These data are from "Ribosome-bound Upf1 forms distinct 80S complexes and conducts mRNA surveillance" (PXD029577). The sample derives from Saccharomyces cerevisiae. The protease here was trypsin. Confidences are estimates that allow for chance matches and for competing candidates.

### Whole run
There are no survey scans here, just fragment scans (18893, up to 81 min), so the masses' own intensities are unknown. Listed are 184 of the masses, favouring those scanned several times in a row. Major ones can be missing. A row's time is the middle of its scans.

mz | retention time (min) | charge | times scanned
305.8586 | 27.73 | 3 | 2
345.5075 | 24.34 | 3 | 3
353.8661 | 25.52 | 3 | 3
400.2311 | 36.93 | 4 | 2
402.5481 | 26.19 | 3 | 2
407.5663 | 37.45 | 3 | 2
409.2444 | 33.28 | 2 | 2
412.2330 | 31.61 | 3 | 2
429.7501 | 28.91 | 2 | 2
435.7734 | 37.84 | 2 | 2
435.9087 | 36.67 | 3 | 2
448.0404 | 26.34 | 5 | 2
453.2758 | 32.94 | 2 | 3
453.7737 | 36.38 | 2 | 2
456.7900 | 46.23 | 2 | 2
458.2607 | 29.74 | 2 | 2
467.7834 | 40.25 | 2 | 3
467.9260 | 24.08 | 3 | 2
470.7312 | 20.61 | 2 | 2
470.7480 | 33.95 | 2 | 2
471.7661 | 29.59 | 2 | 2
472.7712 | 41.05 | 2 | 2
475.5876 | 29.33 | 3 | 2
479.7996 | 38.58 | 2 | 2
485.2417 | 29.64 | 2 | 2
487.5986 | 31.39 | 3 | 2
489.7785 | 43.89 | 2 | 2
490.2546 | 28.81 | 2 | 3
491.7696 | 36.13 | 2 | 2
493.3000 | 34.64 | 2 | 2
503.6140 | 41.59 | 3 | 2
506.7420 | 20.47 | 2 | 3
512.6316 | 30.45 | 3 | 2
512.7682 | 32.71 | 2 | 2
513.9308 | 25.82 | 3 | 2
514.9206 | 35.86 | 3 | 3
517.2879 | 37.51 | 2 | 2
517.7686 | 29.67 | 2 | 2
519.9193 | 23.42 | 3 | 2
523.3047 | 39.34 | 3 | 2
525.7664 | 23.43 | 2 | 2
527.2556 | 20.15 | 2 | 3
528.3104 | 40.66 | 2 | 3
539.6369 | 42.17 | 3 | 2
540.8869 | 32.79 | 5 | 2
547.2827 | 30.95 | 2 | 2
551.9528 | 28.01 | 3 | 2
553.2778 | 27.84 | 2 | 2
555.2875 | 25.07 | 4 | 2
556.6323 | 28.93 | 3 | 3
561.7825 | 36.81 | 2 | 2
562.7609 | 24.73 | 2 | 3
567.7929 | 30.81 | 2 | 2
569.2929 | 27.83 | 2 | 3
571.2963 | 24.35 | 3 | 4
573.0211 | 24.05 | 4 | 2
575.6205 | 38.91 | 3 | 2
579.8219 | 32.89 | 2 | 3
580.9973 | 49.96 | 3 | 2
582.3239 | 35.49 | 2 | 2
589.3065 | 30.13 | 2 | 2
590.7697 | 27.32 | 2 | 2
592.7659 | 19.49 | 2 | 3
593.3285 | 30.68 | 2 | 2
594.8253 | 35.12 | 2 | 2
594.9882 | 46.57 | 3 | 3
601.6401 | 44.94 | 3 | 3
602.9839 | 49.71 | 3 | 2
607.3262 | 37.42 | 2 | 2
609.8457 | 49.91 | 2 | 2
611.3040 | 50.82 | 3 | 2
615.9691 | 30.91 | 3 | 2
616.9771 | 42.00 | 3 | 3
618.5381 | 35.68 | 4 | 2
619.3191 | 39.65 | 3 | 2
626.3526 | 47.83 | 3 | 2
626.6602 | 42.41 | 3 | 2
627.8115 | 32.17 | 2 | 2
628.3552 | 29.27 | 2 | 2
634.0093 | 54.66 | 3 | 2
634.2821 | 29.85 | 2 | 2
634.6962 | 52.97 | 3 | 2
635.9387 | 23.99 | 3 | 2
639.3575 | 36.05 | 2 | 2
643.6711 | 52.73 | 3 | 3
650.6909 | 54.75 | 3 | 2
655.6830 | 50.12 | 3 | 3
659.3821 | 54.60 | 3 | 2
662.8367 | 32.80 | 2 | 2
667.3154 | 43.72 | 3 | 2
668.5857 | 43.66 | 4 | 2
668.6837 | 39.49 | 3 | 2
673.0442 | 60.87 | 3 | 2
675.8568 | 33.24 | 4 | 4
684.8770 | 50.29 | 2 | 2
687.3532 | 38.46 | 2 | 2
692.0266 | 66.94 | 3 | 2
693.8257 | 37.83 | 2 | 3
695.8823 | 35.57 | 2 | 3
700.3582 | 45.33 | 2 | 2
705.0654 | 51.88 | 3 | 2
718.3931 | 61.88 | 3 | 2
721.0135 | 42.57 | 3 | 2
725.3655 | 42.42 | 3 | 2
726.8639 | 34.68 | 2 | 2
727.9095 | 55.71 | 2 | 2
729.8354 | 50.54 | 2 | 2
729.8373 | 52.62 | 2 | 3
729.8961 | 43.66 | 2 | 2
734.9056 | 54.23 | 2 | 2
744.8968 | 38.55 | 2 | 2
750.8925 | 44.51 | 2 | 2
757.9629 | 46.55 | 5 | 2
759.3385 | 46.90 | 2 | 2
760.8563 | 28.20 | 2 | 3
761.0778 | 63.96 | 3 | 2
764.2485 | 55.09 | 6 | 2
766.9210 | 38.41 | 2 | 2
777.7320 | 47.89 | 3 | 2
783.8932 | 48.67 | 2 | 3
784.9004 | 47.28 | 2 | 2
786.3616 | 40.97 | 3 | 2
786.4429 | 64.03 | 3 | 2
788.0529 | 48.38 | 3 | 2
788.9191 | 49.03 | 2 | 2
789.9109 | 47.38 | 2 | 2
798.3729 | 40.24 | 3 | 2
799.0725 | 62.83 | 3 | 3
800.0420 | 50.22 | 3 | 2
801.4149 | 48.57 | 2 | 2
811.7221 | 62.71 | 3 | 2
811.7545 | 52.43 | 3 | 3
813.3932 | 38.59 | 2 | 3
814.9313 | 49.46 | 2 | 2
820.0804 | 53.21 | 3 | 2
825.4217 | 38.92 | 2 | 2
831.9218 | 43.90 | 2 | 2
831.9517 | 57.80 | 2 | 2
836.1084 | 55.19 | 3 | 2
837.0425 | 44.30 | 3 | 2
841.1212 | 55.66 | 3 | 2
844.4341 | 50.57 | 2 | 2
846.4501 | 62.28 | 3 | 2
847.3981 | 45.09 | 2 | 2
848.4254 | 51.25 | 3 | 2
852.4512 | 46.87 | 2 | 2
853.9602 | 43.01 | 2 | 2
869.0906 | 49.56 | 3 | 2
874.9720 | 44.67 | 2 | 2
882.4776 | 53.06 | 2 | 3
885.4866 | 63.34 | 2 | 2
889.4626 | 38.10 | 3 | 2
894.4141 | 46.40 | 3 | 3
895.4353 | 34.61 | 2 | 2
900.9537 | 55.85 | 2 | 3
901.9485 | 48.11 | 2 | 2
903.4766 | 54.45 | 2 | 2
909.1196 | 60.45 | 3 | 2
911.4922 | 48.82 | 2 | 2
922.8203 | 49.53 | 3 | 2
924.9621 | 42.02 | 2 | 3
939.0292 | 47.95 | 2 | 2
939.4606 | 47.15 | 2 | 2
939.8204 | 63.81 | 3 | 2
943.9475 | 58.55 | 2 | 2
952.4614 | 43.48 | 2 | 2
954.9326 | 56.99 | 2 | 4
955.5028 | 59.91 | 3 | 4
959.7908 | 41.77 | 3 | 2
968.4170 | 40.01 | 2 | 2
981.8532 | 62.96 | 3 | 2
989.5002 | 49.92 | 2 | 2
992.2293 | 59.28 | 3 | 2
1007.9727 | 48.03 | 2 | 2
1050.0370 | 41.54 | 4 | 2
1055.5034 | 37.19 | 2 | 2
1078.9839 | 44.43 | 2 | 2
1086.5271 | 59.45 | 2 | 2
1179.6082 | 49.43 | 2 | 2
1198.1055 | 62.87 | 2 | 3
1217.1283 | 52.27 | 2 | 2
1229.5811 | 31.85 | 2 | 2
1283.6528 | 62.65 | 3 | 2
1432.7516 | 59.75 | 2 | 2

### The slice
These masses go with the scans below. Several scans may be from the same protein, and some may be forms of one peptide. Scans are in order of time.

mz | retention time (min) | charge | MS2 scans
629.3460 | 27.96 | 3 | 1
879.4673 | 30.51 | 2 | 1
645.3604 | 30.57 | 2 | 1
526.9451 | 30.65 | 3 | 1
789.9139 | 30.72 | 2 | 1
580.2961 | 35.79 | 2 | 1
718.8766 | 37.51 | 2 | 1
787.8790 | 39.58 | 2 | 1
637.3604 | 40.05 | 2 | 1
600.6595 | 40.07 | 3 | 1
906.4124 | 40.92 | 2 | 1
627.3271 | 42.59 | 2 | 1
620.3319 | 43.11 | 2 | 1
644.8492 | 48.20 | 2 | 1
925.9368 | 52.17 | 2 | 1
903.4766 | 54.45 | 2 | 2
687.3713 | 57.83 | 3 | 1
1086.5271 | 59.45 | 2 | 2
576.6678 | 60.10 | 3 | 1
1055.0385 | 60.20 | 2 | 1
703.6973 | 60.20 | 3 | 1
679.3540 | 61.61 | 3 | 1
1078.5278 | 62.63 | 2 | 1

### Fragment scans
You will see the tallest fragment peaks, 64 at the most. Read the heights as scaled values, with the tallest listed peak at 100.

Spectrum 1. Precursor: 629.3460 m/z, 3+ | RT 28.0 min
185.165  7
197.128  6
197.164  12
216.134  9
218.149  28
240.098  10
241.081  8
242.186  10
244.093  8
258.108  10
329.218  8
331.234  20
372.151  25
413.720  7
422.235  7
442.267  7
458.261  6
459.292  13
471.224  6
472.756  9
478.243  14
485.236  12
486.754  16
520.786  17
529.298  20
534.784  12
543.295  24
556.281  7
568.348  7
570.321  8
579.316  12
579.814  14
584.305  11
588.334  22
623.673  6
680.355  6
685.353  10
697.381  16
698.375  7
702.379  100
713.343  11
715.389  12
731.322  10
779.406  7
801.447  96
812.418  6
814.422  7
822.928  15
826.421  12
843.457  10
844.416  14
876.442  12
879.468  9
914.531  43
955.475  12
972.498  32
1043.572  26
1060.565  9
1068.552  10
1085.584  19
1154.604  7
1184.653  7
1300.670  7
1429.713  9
Top candidate: KLSKEEQELVNEQLAK [99%]
What each peak is:
702.379: y6
801.447: y7
914.531: y8
972.498: b8
218.149: y2
1043.572: y9
372.151: internal NEQ
543.295: b9 2+
588.334: y5
331.234: y3
1085.584: b9
486.754: b8 2+
697.381: b6-H2O
822.928: y14 2+
478.243: b8-NH3 2+
459.292: y4
485.236: internal NEQL
534.784: b9-NH3 2+
955.475: b8-NH3
1068.552: b9-NH3
258.108: internal EQ
240.098: internal EQ-H2O
685.353: y6-NH3
843.457: b7
242.186: b2
216.134: internal SK
879.468: y15 2+
1429.713: y12
329.218: b3
244.093: internal NE
570.321: y5-H2O
1184.653: b10
568.348: b5-H2O
442.267: y4-NH3
413.720: b7-NH3 2+
1300.670: y11
1154.604: y10-NH3
422.235: b7 2+
779.406: y13 2+
698.375: b6-NH3
623.673: precursor-NH3 3+
458.261: internal LSKE

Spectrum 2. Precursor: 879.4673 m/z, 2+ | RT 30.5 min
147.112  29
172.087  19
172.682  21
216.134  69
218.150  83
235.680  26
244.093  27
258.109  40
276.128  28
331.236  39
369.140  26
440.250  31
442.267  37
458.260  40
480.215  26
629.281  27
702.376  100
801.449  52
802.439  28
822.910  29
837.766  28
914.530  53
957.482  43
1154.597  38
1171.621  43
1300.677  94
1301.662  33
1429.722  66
Compared with scan 1, the neutral mass is about 128.10 Da lighter. Shared peaks include scan 1's y2, y3, y6, y7, y8, y11, y12 and y14 2+. Shifted by that mass: that scan's b9 to 957.482 (b8 here).
Top candidate: LSKEEQELVNEQLAK [99%]
What each peak is:
702.376: y6
1300.677: y11
218.150: y2
216.134: internal SK
1429.722: y12
914.530: y8
801.449: y7
957.482: b8
1171.621: y10
458.260: b4
258.109: internal EQ
331.236: y3
1154.597: y10-NH3
442.267: y4-NH3
440.250: b4-H2O
147.112: y1
822.910: y14 2+
244.093: internal NE

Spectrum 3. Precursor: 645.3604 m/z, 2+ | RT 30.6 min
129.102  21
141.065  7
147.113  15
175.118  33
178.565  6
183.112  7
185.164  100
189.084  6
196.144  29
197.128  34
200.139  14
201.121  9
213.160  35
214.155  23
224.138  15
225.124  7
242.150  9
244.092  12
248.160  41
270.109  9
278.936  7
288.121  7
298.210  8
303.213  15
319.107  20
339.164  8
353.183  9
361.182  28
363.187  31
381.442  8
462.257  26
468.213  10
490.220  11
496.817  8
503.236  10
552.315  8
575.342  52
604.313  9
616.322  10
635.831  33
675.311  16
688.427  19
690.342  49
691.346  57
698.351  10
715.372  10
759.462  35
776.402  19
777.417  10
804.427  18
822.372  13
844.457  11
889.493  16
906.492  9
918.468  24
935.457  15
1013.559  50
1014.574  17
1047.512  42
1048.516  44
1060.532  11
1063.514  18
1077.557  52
Top candidate: IVGNM(ox)AILVDTK [99%]
What each peak is:
185.164: a2
575.342: y5
1077.557: y10
1013.559: y10-CH4SO
248.160: y2
213.160: b2
759.462: y7
363.187: y3
462.257: y4
129.102: y1-H2O
319.107: internal GNM(ox)
688.427: y6
147.113: y1
1060.532: y10-NH3
698.351: b7-NH3
715.372: b7
906.492: y8
298.210: internal AIL

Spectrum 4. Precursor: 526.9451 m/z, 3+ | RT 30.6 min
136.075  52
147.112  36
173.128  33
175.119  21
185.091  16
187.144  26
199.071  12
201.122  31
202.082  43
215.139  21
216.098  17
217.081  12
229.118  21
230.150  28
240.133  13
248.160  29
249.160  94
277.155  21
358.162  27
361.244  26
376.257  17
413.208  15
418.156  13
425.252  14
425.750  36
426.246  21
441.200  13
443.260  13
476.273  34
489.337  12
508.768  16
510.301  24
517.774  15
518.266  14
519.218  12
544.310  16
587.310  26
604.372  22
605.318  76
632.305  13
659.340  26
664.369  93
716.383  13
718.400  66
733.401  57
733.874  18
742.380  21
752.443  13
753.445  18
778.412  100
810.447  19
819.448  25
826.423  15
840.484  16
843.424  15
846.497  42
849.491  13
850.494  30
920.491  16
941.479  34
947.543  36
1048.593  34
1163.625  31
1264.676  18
Top candidate: KISNTDTTLEDLTK [99%]
What each peak is:
605.318: y5
718.400: y6
147.112: y1
476.273: y4
248.160: y2
230.150: y2-H2O
358.162: internal LED
361.244: y3
587.310: y5-H2O
659.340: b6
819.448: y7
742.380: b7-H2O
920.491: y8
544.310: b5
843.424: b8-H2O
518.266: y9 2+
425.252: b4-H2O
418.156: internal SNTD
443.260: b4

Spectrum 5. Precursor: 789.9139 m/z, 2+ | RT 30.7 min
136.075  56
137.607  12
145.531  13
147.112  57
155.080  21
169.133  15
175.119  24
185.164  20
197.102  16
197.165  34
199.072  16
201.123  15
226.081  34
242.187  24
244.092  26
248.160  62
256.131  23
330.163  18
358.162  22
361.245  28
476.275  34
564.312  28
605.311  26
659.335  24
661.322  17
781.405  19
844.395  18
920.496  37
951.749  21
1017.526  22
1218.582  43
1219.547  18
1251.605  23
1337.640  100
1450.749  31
Same neutral mass as scan 4, at another charge and at about the same time. The peaks in common include scan 4's b6, y1, y2, y3, y4, y5 and y8.
Top candidate: KISNTDTTLEDLTK [99%]
What each peak is:
1337.640: y12
248.160: y2
147.112: y1
1218.582: b11
920.496: y8
476.275: y4
1450.749: y13
361.245: y3
605.311: y5
659.335: b6
242.187: b2
358.162: internal LED
781.405: precursor-NH3 2+
844.395: b8-NH3
330.163: internal DLT
201.123: internal IS

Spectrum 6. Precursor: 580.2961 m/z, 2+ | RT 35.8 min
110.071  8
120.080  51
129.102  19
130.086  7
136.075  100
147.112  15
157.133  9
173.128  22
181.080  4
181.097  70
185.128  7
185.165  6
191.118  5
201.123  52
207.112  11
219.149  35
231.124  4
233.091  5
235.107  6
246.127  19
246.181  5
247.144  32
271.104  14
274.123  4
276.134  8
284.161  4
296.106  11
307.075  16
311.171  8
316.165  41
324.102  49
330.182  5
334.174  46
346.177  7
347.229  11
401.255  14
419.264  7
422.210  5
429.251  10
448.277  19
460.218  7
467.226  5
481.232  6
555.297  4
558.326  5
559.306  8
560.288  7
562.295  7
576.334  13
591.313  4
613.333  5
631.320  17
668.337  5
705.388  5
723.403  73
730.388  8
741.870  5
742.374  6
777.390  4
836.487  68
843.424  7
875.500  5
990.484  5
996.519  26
Top candidate: YC(cam)IFQTTVK [99%]
What each peak is:
136.075: imm. Y
723.403: y6
836.487: y7
201.123: internal TV
120.080: imm. F
324.102: b2
996.519: y8
173.128: internal TV-CO
246.127: internal C(cam)I-CO
129.102: y1-H2O
448.277: y4
147.112: y1
576.334: y5
296.106: a2
347.229: y3
276.134: internal FQ
559.306: y5-NH3
130.086: y1-NH3
246.181: y2
558.326: y5-H2O
705.388: y6-H2O
274.123: internal C(cam)I

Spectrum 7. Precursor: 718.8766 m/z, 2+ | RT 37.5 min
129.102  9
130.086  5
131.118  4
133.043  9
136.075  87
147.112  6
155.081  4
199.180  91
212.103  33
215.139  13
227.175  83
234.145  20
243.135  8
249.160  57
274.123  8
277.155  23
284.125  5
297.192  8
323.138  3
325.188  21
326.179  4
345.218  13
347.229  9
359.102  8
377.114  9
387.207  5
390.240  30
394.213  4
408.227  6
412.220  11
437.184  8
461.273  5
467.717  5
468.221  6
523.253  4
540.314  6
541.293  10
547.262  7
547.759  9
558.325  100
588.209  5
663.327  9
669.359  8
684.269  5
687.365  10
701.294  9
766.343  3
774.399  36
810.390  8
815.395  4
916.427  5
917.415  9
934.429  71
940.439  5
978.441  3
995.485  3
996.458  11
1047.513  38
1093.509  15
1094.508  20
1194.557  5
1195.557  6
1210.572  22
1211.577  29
Top candidate: LLYLC(cam)SEPNISK [99%]
What each peak is:
558.325: y5
199.180: a2
136.075: imm. Y
227.175: b2
934.429: y8
249.160: internal LY-CO
1047.513: y9
774.399: y7
212.103: internal PN
390.240: b3
1211.577: y10 iso1
277.155: internal LY
1210.572: y10
325.188: internal PNI
234.145: y2
412.220: internal PNIS
541.293: y5-NH3
687.365: y6
917.415: y8-NH3
347.229: y3
129.102: y1-H2O
133.043: imm. C(cam)
377.114: internal C(cam)SE
274.123: internal LC(cam)
359.102: internal C(cam)SE-H2O
669.359: y6-H2O
437.184: internal YLC(cam)
147.112: y1
540.314: y5-H2O
916.427: y8-H2O
467.717: y8 2+
461.273: y4
130.086: y1-NH3

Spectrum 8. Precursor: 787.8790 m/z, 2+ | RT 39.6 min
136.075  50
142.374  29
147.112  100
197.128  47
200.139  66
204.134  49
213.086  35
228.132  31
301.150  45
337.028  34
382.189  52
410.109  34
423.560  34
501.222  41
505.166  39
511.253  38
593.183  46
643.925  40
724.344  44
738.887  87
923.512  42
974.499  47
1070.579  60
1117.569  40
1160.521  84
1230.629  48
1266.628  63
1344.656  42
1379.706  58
Top candidate: (ac)-STNC(cam)FSGYKDLIK [90%]
What each peak is:
147.112: y1
1070.579: y9
136.075: imm. Y
1230.629: y10
923.512: y8
1344.656: y11
505.166: b4
213.086: b2-H2O

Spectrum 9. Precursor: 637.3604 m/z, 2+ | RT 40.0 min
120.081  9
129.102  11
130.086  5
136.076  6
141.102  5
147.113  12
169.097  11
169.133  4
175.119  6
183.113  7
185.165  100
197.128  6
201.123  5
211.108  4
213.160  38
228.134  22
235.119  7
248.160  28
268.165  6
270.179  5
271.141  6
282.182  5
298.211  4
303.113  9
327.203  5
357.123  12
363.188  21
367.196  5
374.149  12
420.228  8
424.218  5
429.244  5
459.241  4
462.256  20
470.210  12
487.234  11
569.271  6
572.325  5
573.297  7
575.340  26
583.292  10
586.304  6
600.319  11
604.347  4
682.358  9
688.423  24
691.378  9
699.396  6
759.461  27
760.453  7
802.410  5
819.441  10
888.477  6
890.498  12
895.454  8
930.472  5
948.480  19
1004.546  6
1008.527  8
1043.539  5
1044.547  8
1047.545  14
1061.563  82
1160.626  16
Relative to scan 3, this peptide measures about 16.00 Da lighter. Recurring here: that scan's b2, y1, y2, y3, y4, y5, y6 and y7. Moved by the same mass: scan 3's y8 to 890.498, y10 to 1061.563.
Top candidate: IVGNMAILVDTK [99%]
What each peak is:
185.165: a2
1061.563: y10
213.160: b2
248.160: y2
759.461: y7
575.340: y5
688.423: y6
363.188: y3
462.256: y4
1160.626: y11
374.149: internal GNMA
147.113: y1
890.498: y8
129.102: y1-H2O
303.113: internal GNM
682.358: b7-NH3
1044.547: y10-NH3
271.141: internal VGN
586.304: b6
1004.546: y9
569.271: b6-NH3
130.086: y1-NH3
270.179: b3
367.196: b4-NH3
298.211: internal AIL
Probable second peptide in the scan: LNVEQSLAC(cam)LK, 2+, precursor 637.84. Ions: b2 228.134, b3 327.203, y3 420.228, y5 604.347, y6 691.378, y7 819.441, y8 948.480, y9 1047.545

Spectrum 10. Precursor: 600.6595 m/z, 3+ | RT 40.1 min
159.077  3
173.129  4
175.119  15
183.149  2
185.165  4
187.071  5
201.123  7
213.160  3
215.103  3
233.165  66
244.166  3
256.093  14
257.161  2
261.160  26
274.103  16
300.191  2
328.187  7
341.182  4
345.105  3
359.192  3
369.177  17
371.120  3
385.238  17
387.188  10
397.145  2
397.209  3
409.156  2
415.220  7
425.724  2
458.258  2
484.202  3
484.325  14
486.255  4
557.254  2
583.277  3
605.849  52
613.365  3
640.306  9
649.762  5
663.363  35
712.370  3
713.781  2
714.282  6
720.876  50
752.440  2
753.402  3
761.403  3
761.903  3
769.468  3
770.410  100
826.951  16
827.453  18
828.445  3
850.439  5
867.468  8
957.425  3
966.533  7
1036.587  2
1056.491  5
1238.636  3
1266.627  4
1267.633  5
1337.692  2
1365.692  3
Top candidate: FLVDDGGLVDREPIVR [99%]
What each peak is:
770.410: y14 2+
233.165: a2
605.849: y11 2+
720.876: y13 2+
663.363: y12 2+
261.160: b2
827.453: y15 2+ iso1
385.238: y6 2+
826.951: y15 2+
175.119: y1
484.325: y4
867.468: y7-NH3
328.187: internal LVD
966.533: y8-NH3
185.165: internal LV-CO
613.365: y5
761.903: y14-NH3 2+
213.160: internal LV
215.103: internal VD
761.403: y14-H2O 2+
769.468: y6
345.105: internal DDGG
257.161: y2-NH3
752.440: y6-NH3

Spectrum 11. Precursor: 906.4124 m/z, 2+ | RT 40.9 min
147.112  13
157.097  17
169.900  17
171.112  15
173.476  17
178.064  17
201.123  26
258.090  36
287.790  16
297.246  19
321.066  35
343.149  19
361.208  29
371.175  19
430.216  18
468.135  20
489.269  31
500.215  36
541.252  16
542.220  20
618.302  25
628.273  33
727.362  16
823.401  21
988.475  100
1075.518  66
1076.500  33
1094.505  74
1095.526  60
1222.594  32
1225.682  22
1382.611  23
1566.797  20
Top candidate: VGLC(cam)C(cam)FSPC(cam)IEQVDK [99%]
What each peak is:
988.475: y8
1075.518: y9
500.215: internal PC(cam)IE
628.273: internal PC(cam)IEQ
1222.594: y10
489.269: y4
361.208: y3
618.302: y5
1382.611: y11
468.135: internal C(cam)C(cam)F
371.175: internal PC(cam)I
430.216: b4
157.097: b2
147.112: y1

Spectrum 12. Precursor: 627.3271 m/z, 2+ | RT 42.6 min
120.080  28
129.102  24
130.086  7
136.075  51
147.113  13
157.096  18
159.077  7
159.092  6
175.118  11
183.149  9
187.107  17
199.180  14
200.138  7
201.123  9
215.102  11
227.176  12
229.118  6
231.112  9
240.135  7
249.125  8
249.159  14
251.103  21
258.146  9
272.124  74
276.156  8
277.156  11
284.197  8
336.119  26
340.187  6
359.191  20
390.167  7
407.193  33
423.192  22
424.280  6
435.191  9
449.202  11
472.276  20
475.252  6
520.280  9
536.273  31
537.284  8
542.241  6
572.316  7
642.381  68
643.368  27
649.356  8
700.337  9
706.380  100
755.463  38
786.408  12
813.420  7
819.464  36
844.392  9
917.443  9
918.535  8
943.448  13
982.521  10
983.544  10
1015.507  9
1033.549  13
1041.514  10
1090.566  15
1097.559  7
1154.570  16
Top candidate: VGDYLGILM(ox)EK [99%]
What each peak is:
706.380: y6
272.124: b3
642.381: y6-CH4SO
136.075: imm. Y
755.463: y7-CH4SO
819.464: y7
407.193: a4
536.273: y4
336.119: internal GDY
129.102: a2
423.192: y3
359.191: y3-CH4SO
472.276: y4-CH4SO
157.096: b2
1154.570: y10
199.180: internal IL-CO
249.159: internal YL-CO
147.113: y1
1033.549: y9-CH4SO
227.176: internal IL
277.156: internal YL
449.202: internal GDYL
982.521: y8
258.146: y2-H2O
435.191: b4
649.356: y5
276.156: y2
918.535: y8-CH4SO
284.197: internal LGI
130.086: y1-NH3
390.167: internal LM(ox)E
1097.559: y9

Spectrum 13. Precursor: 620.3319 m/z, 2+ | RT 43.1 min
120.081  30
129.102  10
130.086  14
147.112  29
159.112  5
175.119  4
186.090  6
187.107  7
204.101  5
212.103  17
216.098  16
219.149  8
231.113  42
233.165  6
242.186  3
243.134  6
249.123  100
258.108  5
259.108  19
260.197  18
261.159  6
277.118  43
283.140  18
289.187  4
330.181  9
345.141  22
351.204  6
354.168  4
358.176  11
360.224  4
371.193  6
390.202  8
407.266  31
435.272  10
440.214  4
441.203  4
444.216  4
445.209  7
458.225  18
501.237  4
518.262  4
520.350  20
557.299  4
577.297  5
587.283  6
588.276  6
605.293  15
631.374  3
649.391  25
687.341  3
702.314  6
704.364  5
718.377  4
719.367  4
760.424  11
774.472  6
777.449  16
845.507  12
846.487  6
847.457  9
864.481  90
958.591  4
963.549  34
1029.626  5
Top candidate: EFVSQELFIK [99%]
What each peak is:
249.123: a2
864.481: y7
277.118: b2
963.549: y8
407.266: y3
120.081: imm. F
147.112: y1
649.391: y5
345.141: internal SQE
520.350: y4
259.108: b2-H2O
260.197: y2
458.225: internal SQEL
777.449: y6
216.098: internal SQ
130.086: y1-NH3
760.424: y6-NH3
358.176: b3-H2O
129.102: y1-H2O
847.457: y7-NH3
390.202: internal ELF
445.209: b4-H2O
187.107: internal VS
233.165: internal LF-CO
261.159: internal LF
702.314: b6-H2O
371.193: internal QEL
243.134: internal EL
258.108: internal QE
159.112: internal VS-CO
518.262: internal QELF
242.186: y2-H2O

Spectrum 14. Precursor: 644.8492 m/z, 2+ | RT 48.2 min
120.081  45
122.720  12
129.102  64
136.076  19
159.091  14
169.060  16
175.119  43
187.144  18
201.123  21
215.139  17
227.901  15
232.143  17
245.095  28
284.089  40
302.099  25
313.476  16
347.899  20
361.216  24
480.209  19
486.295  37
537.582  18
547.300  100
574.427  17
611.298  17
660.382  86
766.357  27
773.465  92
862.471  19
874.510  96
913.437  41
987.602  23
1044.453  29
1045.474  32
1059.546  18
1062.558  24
Top candidate: EGDLTLIWVSR [99%]
What each peak is:
547.300: y4
874.510: y7
773.465: y6
660.382: y5
175.119: y1
284.089: b3-H2O
302.099: b3
361.216: y3
987.602: y8
187.144: internal LT-CO
215.139: internal LT
611.298: b6-H2O
169.060: b2-H2O
159.091: imm. W

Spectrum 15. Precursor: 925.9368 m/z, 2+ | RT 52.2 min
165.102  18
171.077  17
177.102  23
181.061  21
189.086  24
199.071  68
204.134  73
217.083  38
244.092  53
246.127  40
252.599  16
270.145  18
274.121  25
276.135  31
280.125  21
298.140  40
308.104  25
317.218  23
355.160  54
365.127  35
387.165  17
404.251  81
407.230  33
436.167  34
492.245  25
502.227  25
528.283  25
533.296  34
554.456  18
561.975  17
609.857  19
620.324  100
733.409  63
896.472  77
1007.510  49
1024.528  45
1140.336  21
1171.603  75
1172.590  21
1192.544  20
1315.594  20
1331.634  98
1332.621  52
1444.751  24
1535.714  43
Top candidate: ESVGFC(cam)FQYLSESLGK [99%]
What each peak is:
620.324: y6
1331.634: y11
404.251: y4
896.472: y8
1171.603: y10
204.134: y2
199.071: b2-H2O
733.409: y7
355.160: b4-H2O
1007.510: y9-NH3
1024.528: y9
1535.714: y13
298.140: b3-H2O
217.083: b2
365.127: internal GFC(cam)
533.296: y5
436.167: internal C(cam)FQ
276.135: internal FQ
308.104: internal FC(cam)
492.245: internal QYLS
502.227: b5-H2O
189.086: a2
317.218: y3

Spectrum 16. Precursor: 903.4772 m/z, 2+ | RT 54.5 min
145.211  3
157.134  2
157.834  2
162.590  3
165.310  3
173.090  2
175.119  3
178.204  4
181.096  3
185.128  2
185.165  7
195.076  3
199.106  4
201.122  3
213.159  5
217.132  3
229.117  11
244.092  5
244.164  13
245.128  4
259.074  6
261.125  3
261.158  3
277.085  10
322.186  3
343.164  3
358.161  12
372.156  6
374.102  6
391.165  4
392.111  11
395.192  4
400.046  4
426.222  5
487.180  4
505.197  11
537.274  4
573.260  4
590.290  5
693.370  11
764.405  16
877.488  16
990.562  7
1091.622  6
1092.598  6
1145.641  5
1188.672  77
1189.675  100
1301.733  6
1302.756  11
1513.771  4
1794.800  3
Top candidate: LDEM(ox)LPTILAGVTNFR [99%]
What each peak is:
1189.675: y11 iso1
1188.672: y11
877.488: y8
764.405: y7
358.161: b3
392.111: internal DEM(ox)
693.370: y6
505.197: b4
229.117: b2
277.085: internal EM(ox)
990.562: y9
1091.622: y10
259.074: internal EM(ox)-H2O
374.102: internal DEM(ox)-H2O
537.274: y4
199.106: internal PT
487.180: b4-H2O
322.186: y2
175.119: y1
201.122: a2
261.125: internal M(ox)L
181.096: internal PT-H2O
157.134: internal LA-CO
185.128: internal LA

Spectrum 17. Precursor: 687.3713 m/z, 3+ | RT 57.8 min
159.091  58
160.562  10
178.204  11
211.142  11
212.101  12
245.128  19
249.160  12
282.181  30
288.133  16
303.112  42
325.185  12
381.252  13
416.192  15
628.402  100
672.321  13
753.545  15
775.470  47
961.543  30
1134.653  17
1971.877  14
Top candidate: AAC(cam)LVQNGIATWFPLAVTK [90%]
What each peak is:
628.402: y6
159.091: imm. W
775.470: y7
303.112: b3
961.543: y8
282.181: internal PLA
245.128: internal FP
288.133: internal TW
416.192: b4
381.252: internal PLAV
211.142: internal PL

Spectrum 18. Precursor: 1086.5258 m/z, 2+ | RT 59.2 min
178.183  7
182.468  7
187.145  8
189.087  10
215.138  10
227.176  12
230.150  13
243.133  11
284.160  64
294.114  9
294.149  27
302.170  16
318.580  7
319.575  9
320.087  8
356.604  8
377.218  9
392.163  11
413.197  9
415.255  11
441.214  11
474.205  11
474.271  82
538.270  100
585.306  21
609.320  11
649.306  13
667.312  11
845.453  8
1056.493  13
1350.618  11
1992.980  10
Top candidate: STILETLDNEFELEPFM(ox)K [90%]
What each peak is:
538.270: y4
474.271: y4-CH4SO
284.160: b3-H2O
294.149: y2
302.170: b3
230.150: y2-CH4SO
649.306: y5-H2O
227.176: internal IL
392.163: internal PFM(ox)
415.255: b4
441.214: y3
243.133: internal LE
667.312: y5
1350.618: y11-CH4SO
215.138: internal TI
189.087: b2
377.218: y3-CH4SO
187.145: internal TI-CO

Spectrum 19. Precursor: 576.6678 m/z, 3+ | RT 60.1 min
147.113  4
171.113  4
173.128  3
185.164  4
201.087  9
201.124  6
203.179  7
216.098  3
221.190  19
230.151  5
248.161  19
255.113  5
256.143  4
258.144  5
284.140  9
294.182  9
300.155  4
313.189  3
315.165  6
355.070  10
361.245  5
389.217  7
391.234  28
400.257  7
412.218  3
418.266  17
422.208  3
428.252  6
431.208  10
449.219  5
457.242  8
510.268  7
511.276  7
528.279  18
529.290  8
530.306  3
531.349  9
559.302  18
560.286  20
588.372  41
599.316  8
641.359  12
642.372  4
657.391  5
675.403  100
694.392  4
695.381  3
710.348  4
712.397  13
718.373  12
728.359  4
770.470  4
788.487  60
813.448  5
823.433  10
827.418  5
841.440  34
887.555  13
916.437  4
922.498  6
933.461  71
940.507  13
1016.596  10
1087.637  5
Top candidate: LGSAQALAEVISGLGLTK [99%]
What each peak is:
675.403: y7
788.487: y8
588.372: y6
841.440: b9
248.161: y2
528.279: b6
418.266: y4
712.397: b8
940.507: b10
887.555: y9
641.359: b7
823.433: b9-H2O
1016.596: y10
201.087: internal AE
531.349: y5
457.242: b5
400.257: y4-H2O
510.268: b6-H2O
315.165: internal SGLG
922.498: b10-H2O
201.124: y4-NH3 2+
657.391: y7-H2O
1087.637: y11
361.245: y3
230.151: a3
258.144: b3
813.448: a9
770.470: y8-H2O
694.392: b8-H2O
171.113: b2
147.113: y1
300.155: internal AEV
313.189: internal QAL
216.098: internal GSA

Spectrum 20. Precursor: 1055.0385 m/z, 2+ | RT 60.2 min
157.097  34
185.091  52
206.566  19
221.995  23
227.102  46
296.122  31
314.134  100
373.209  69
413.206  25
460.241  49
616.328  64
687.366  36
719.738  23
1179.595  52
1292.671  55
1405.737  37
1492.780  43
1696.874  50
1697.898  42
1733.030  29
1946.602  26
Top candidate: SPEVGFSILSELYAGVSPEK [99%]
What each peak is:
314.134: b3
373.209: y3
616.328: y6
1292.671: y12
185.091: b2
1179.595: y11
1696.874: y16
460.241: y4
227.102: internal PE
1492.780: y14
1405.737: y13
687.366: y7
157.097: a2
296.122: b3-H2O
413.206: b4

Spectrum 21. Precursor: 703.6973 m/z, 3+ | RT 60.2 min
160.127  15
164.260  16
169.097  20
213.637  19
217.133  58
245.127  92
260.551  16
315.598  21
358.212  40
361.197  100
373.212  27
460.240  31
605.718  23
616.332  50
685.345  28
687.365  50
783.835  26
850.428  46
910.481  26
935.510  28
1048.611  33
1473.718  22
The same neutral mass as scan 20, at another charge and at about the same time. Shared peaks include scan 20's y3, y4, y6 and y7.
Top candidate: SPEVGFSILSELYAGVSPEK [90%]
What each peak is:
616.332: y6
687.365: y7
850.428: y8
460.240: y4
373.212: y3

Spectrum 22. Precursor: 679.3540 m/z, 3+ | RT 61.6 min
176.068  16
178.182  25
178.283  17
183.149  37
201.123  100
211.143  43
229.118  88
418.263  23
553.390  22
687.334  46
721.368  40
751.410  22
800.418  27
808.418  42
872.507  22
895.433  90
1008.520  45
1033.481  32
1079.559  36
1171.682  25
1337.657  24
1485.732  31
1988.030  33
Top candidate: DLIPIFEEALSSSTDSALK [90%]
What each peak is:
201.123: a2
895.433: y9
229.118: b2
687.334: internal PIFEEA
1008.520: y10
211.143: internal IP
808.418: y8
721.368: y7
183.149: internal IP-CO
1079.559: y11
1485.732: b14-H2O
1337.657: y13
418.263: y4

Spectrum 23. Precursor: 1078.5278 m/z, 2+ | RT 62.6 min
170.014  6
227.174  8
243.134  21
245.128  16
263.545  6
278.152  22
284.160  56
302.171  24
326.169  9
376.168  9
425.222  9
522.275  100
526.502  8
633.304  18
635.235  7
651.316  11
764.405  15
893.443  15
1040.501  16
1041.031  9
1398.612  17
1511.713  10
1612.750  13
Against scan 18, the neutral mass is about 16.00 Da lighter. The peaks in common include scan 18's b3. Moved by the same mass: that scan's y2 to 278.152, y3 to 425.222, y4 to 522.275, y5 to 651.316.
Top candidate: STILETLDNEFELEPFMK [99%]
What each peak is:
522.275: y4
284.160: b3-H2O
302.171: b3
278.152: y2
243.134: internal LE
633.304: y5-H2O
1398.612: y11
245.128: internal PF
1040.501: y8
764.405: y6
893.443: y7
1612.750: y13
651.316: y5
1511.713: y12
376.168: internal PFM
425.222: y3
227.174: internal IL

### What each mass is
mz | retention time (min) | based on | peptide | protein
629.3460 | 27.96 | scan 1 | KLSKEEQELVNEQLAK | GCN1
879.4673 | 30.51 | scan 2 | LSKEEQELVNEQLAK | GCN1
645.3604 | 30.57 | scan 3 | IVGNM(ox)AILVDTK | GCN1
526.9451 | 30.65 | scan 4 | KISNTDTTLEDLTK | GCN1
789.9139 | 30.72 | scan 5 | KISNTDTTLEDLTK | GCN1
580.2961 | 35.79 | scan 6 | YC(cam)IFQTTVK | GCN1
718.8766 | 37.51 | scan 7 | LLYLC(cam)SEPNISK | GCN1
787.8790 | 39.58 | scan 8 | (ac)-STNC(cam)FSGYKDLIK | GCD14
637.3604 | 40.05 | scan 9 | IVGNMAILVDTK | GCN1
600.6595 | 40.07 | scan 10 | FLVDDGGLVDREPIVR | GCN1
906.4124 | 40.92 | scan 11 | VGLC(cam)C(cam)FSPC(cam)IEQVDK | GCD14
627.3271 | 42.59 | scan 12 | VGDYLGILM(ox)EK | GCN1
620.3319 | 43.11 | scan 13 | EFVSQELFIK | GCN1
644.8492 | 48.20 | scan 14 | EGDLTLIWVSR | GCD14
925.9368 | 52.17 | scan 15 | ESVGFC(cam)FQYLSESLGK | GCN1
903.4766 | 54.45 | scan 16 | LDEM(ox)LPTILAGVTNFR | GCN1
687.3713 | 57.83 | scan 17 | AAC(cam)LVQNGIATWFPLAVTK | GCN1
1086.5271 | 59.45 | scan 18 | STILETLDNEFELEPFM(ox)K | GCN1
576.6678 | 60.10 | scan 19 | LGSAQALAEVISGLGLTK | GCN1
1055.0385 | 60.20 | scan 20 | SPEVGFSILSELYAGVSPEK | GCN1
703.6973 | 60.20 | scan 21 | SPEVGFSILSELYAGVSPEK | GCN1
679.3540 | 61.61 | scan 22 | DLIPIFEEALSSSTDSALK | GCN1
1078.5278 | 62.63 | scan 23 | STILETLDNEFELEPFMK | GCN1

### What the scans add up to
- Scans 1, 2, 3, 4, 5, 6, 7, 9, 10, 12, 13, 15, 16, 17, 18, 19, 20, 21, 22 and 23: 16 peptides of eIF-2-alpha kinase activator GCN1 (GCN1, P33892). These scans cover residues 173-181, 281-290, 303-322, 363-376, 787-802, 830-860, 1052-1069, 1211-1226, 1247-1265, 1323-1333, 1386-1401, 1588-1599 and 1664-1697 of its 2672 residues.
- Scans 8, 11 and 14: 3 peptides of tRNA (adenine(58)-N(1))-methyltransferase catalytic subunit TRM61 (GCD14, P46959). These scans cover residues 2-25 and 224-238 of its 383 residues.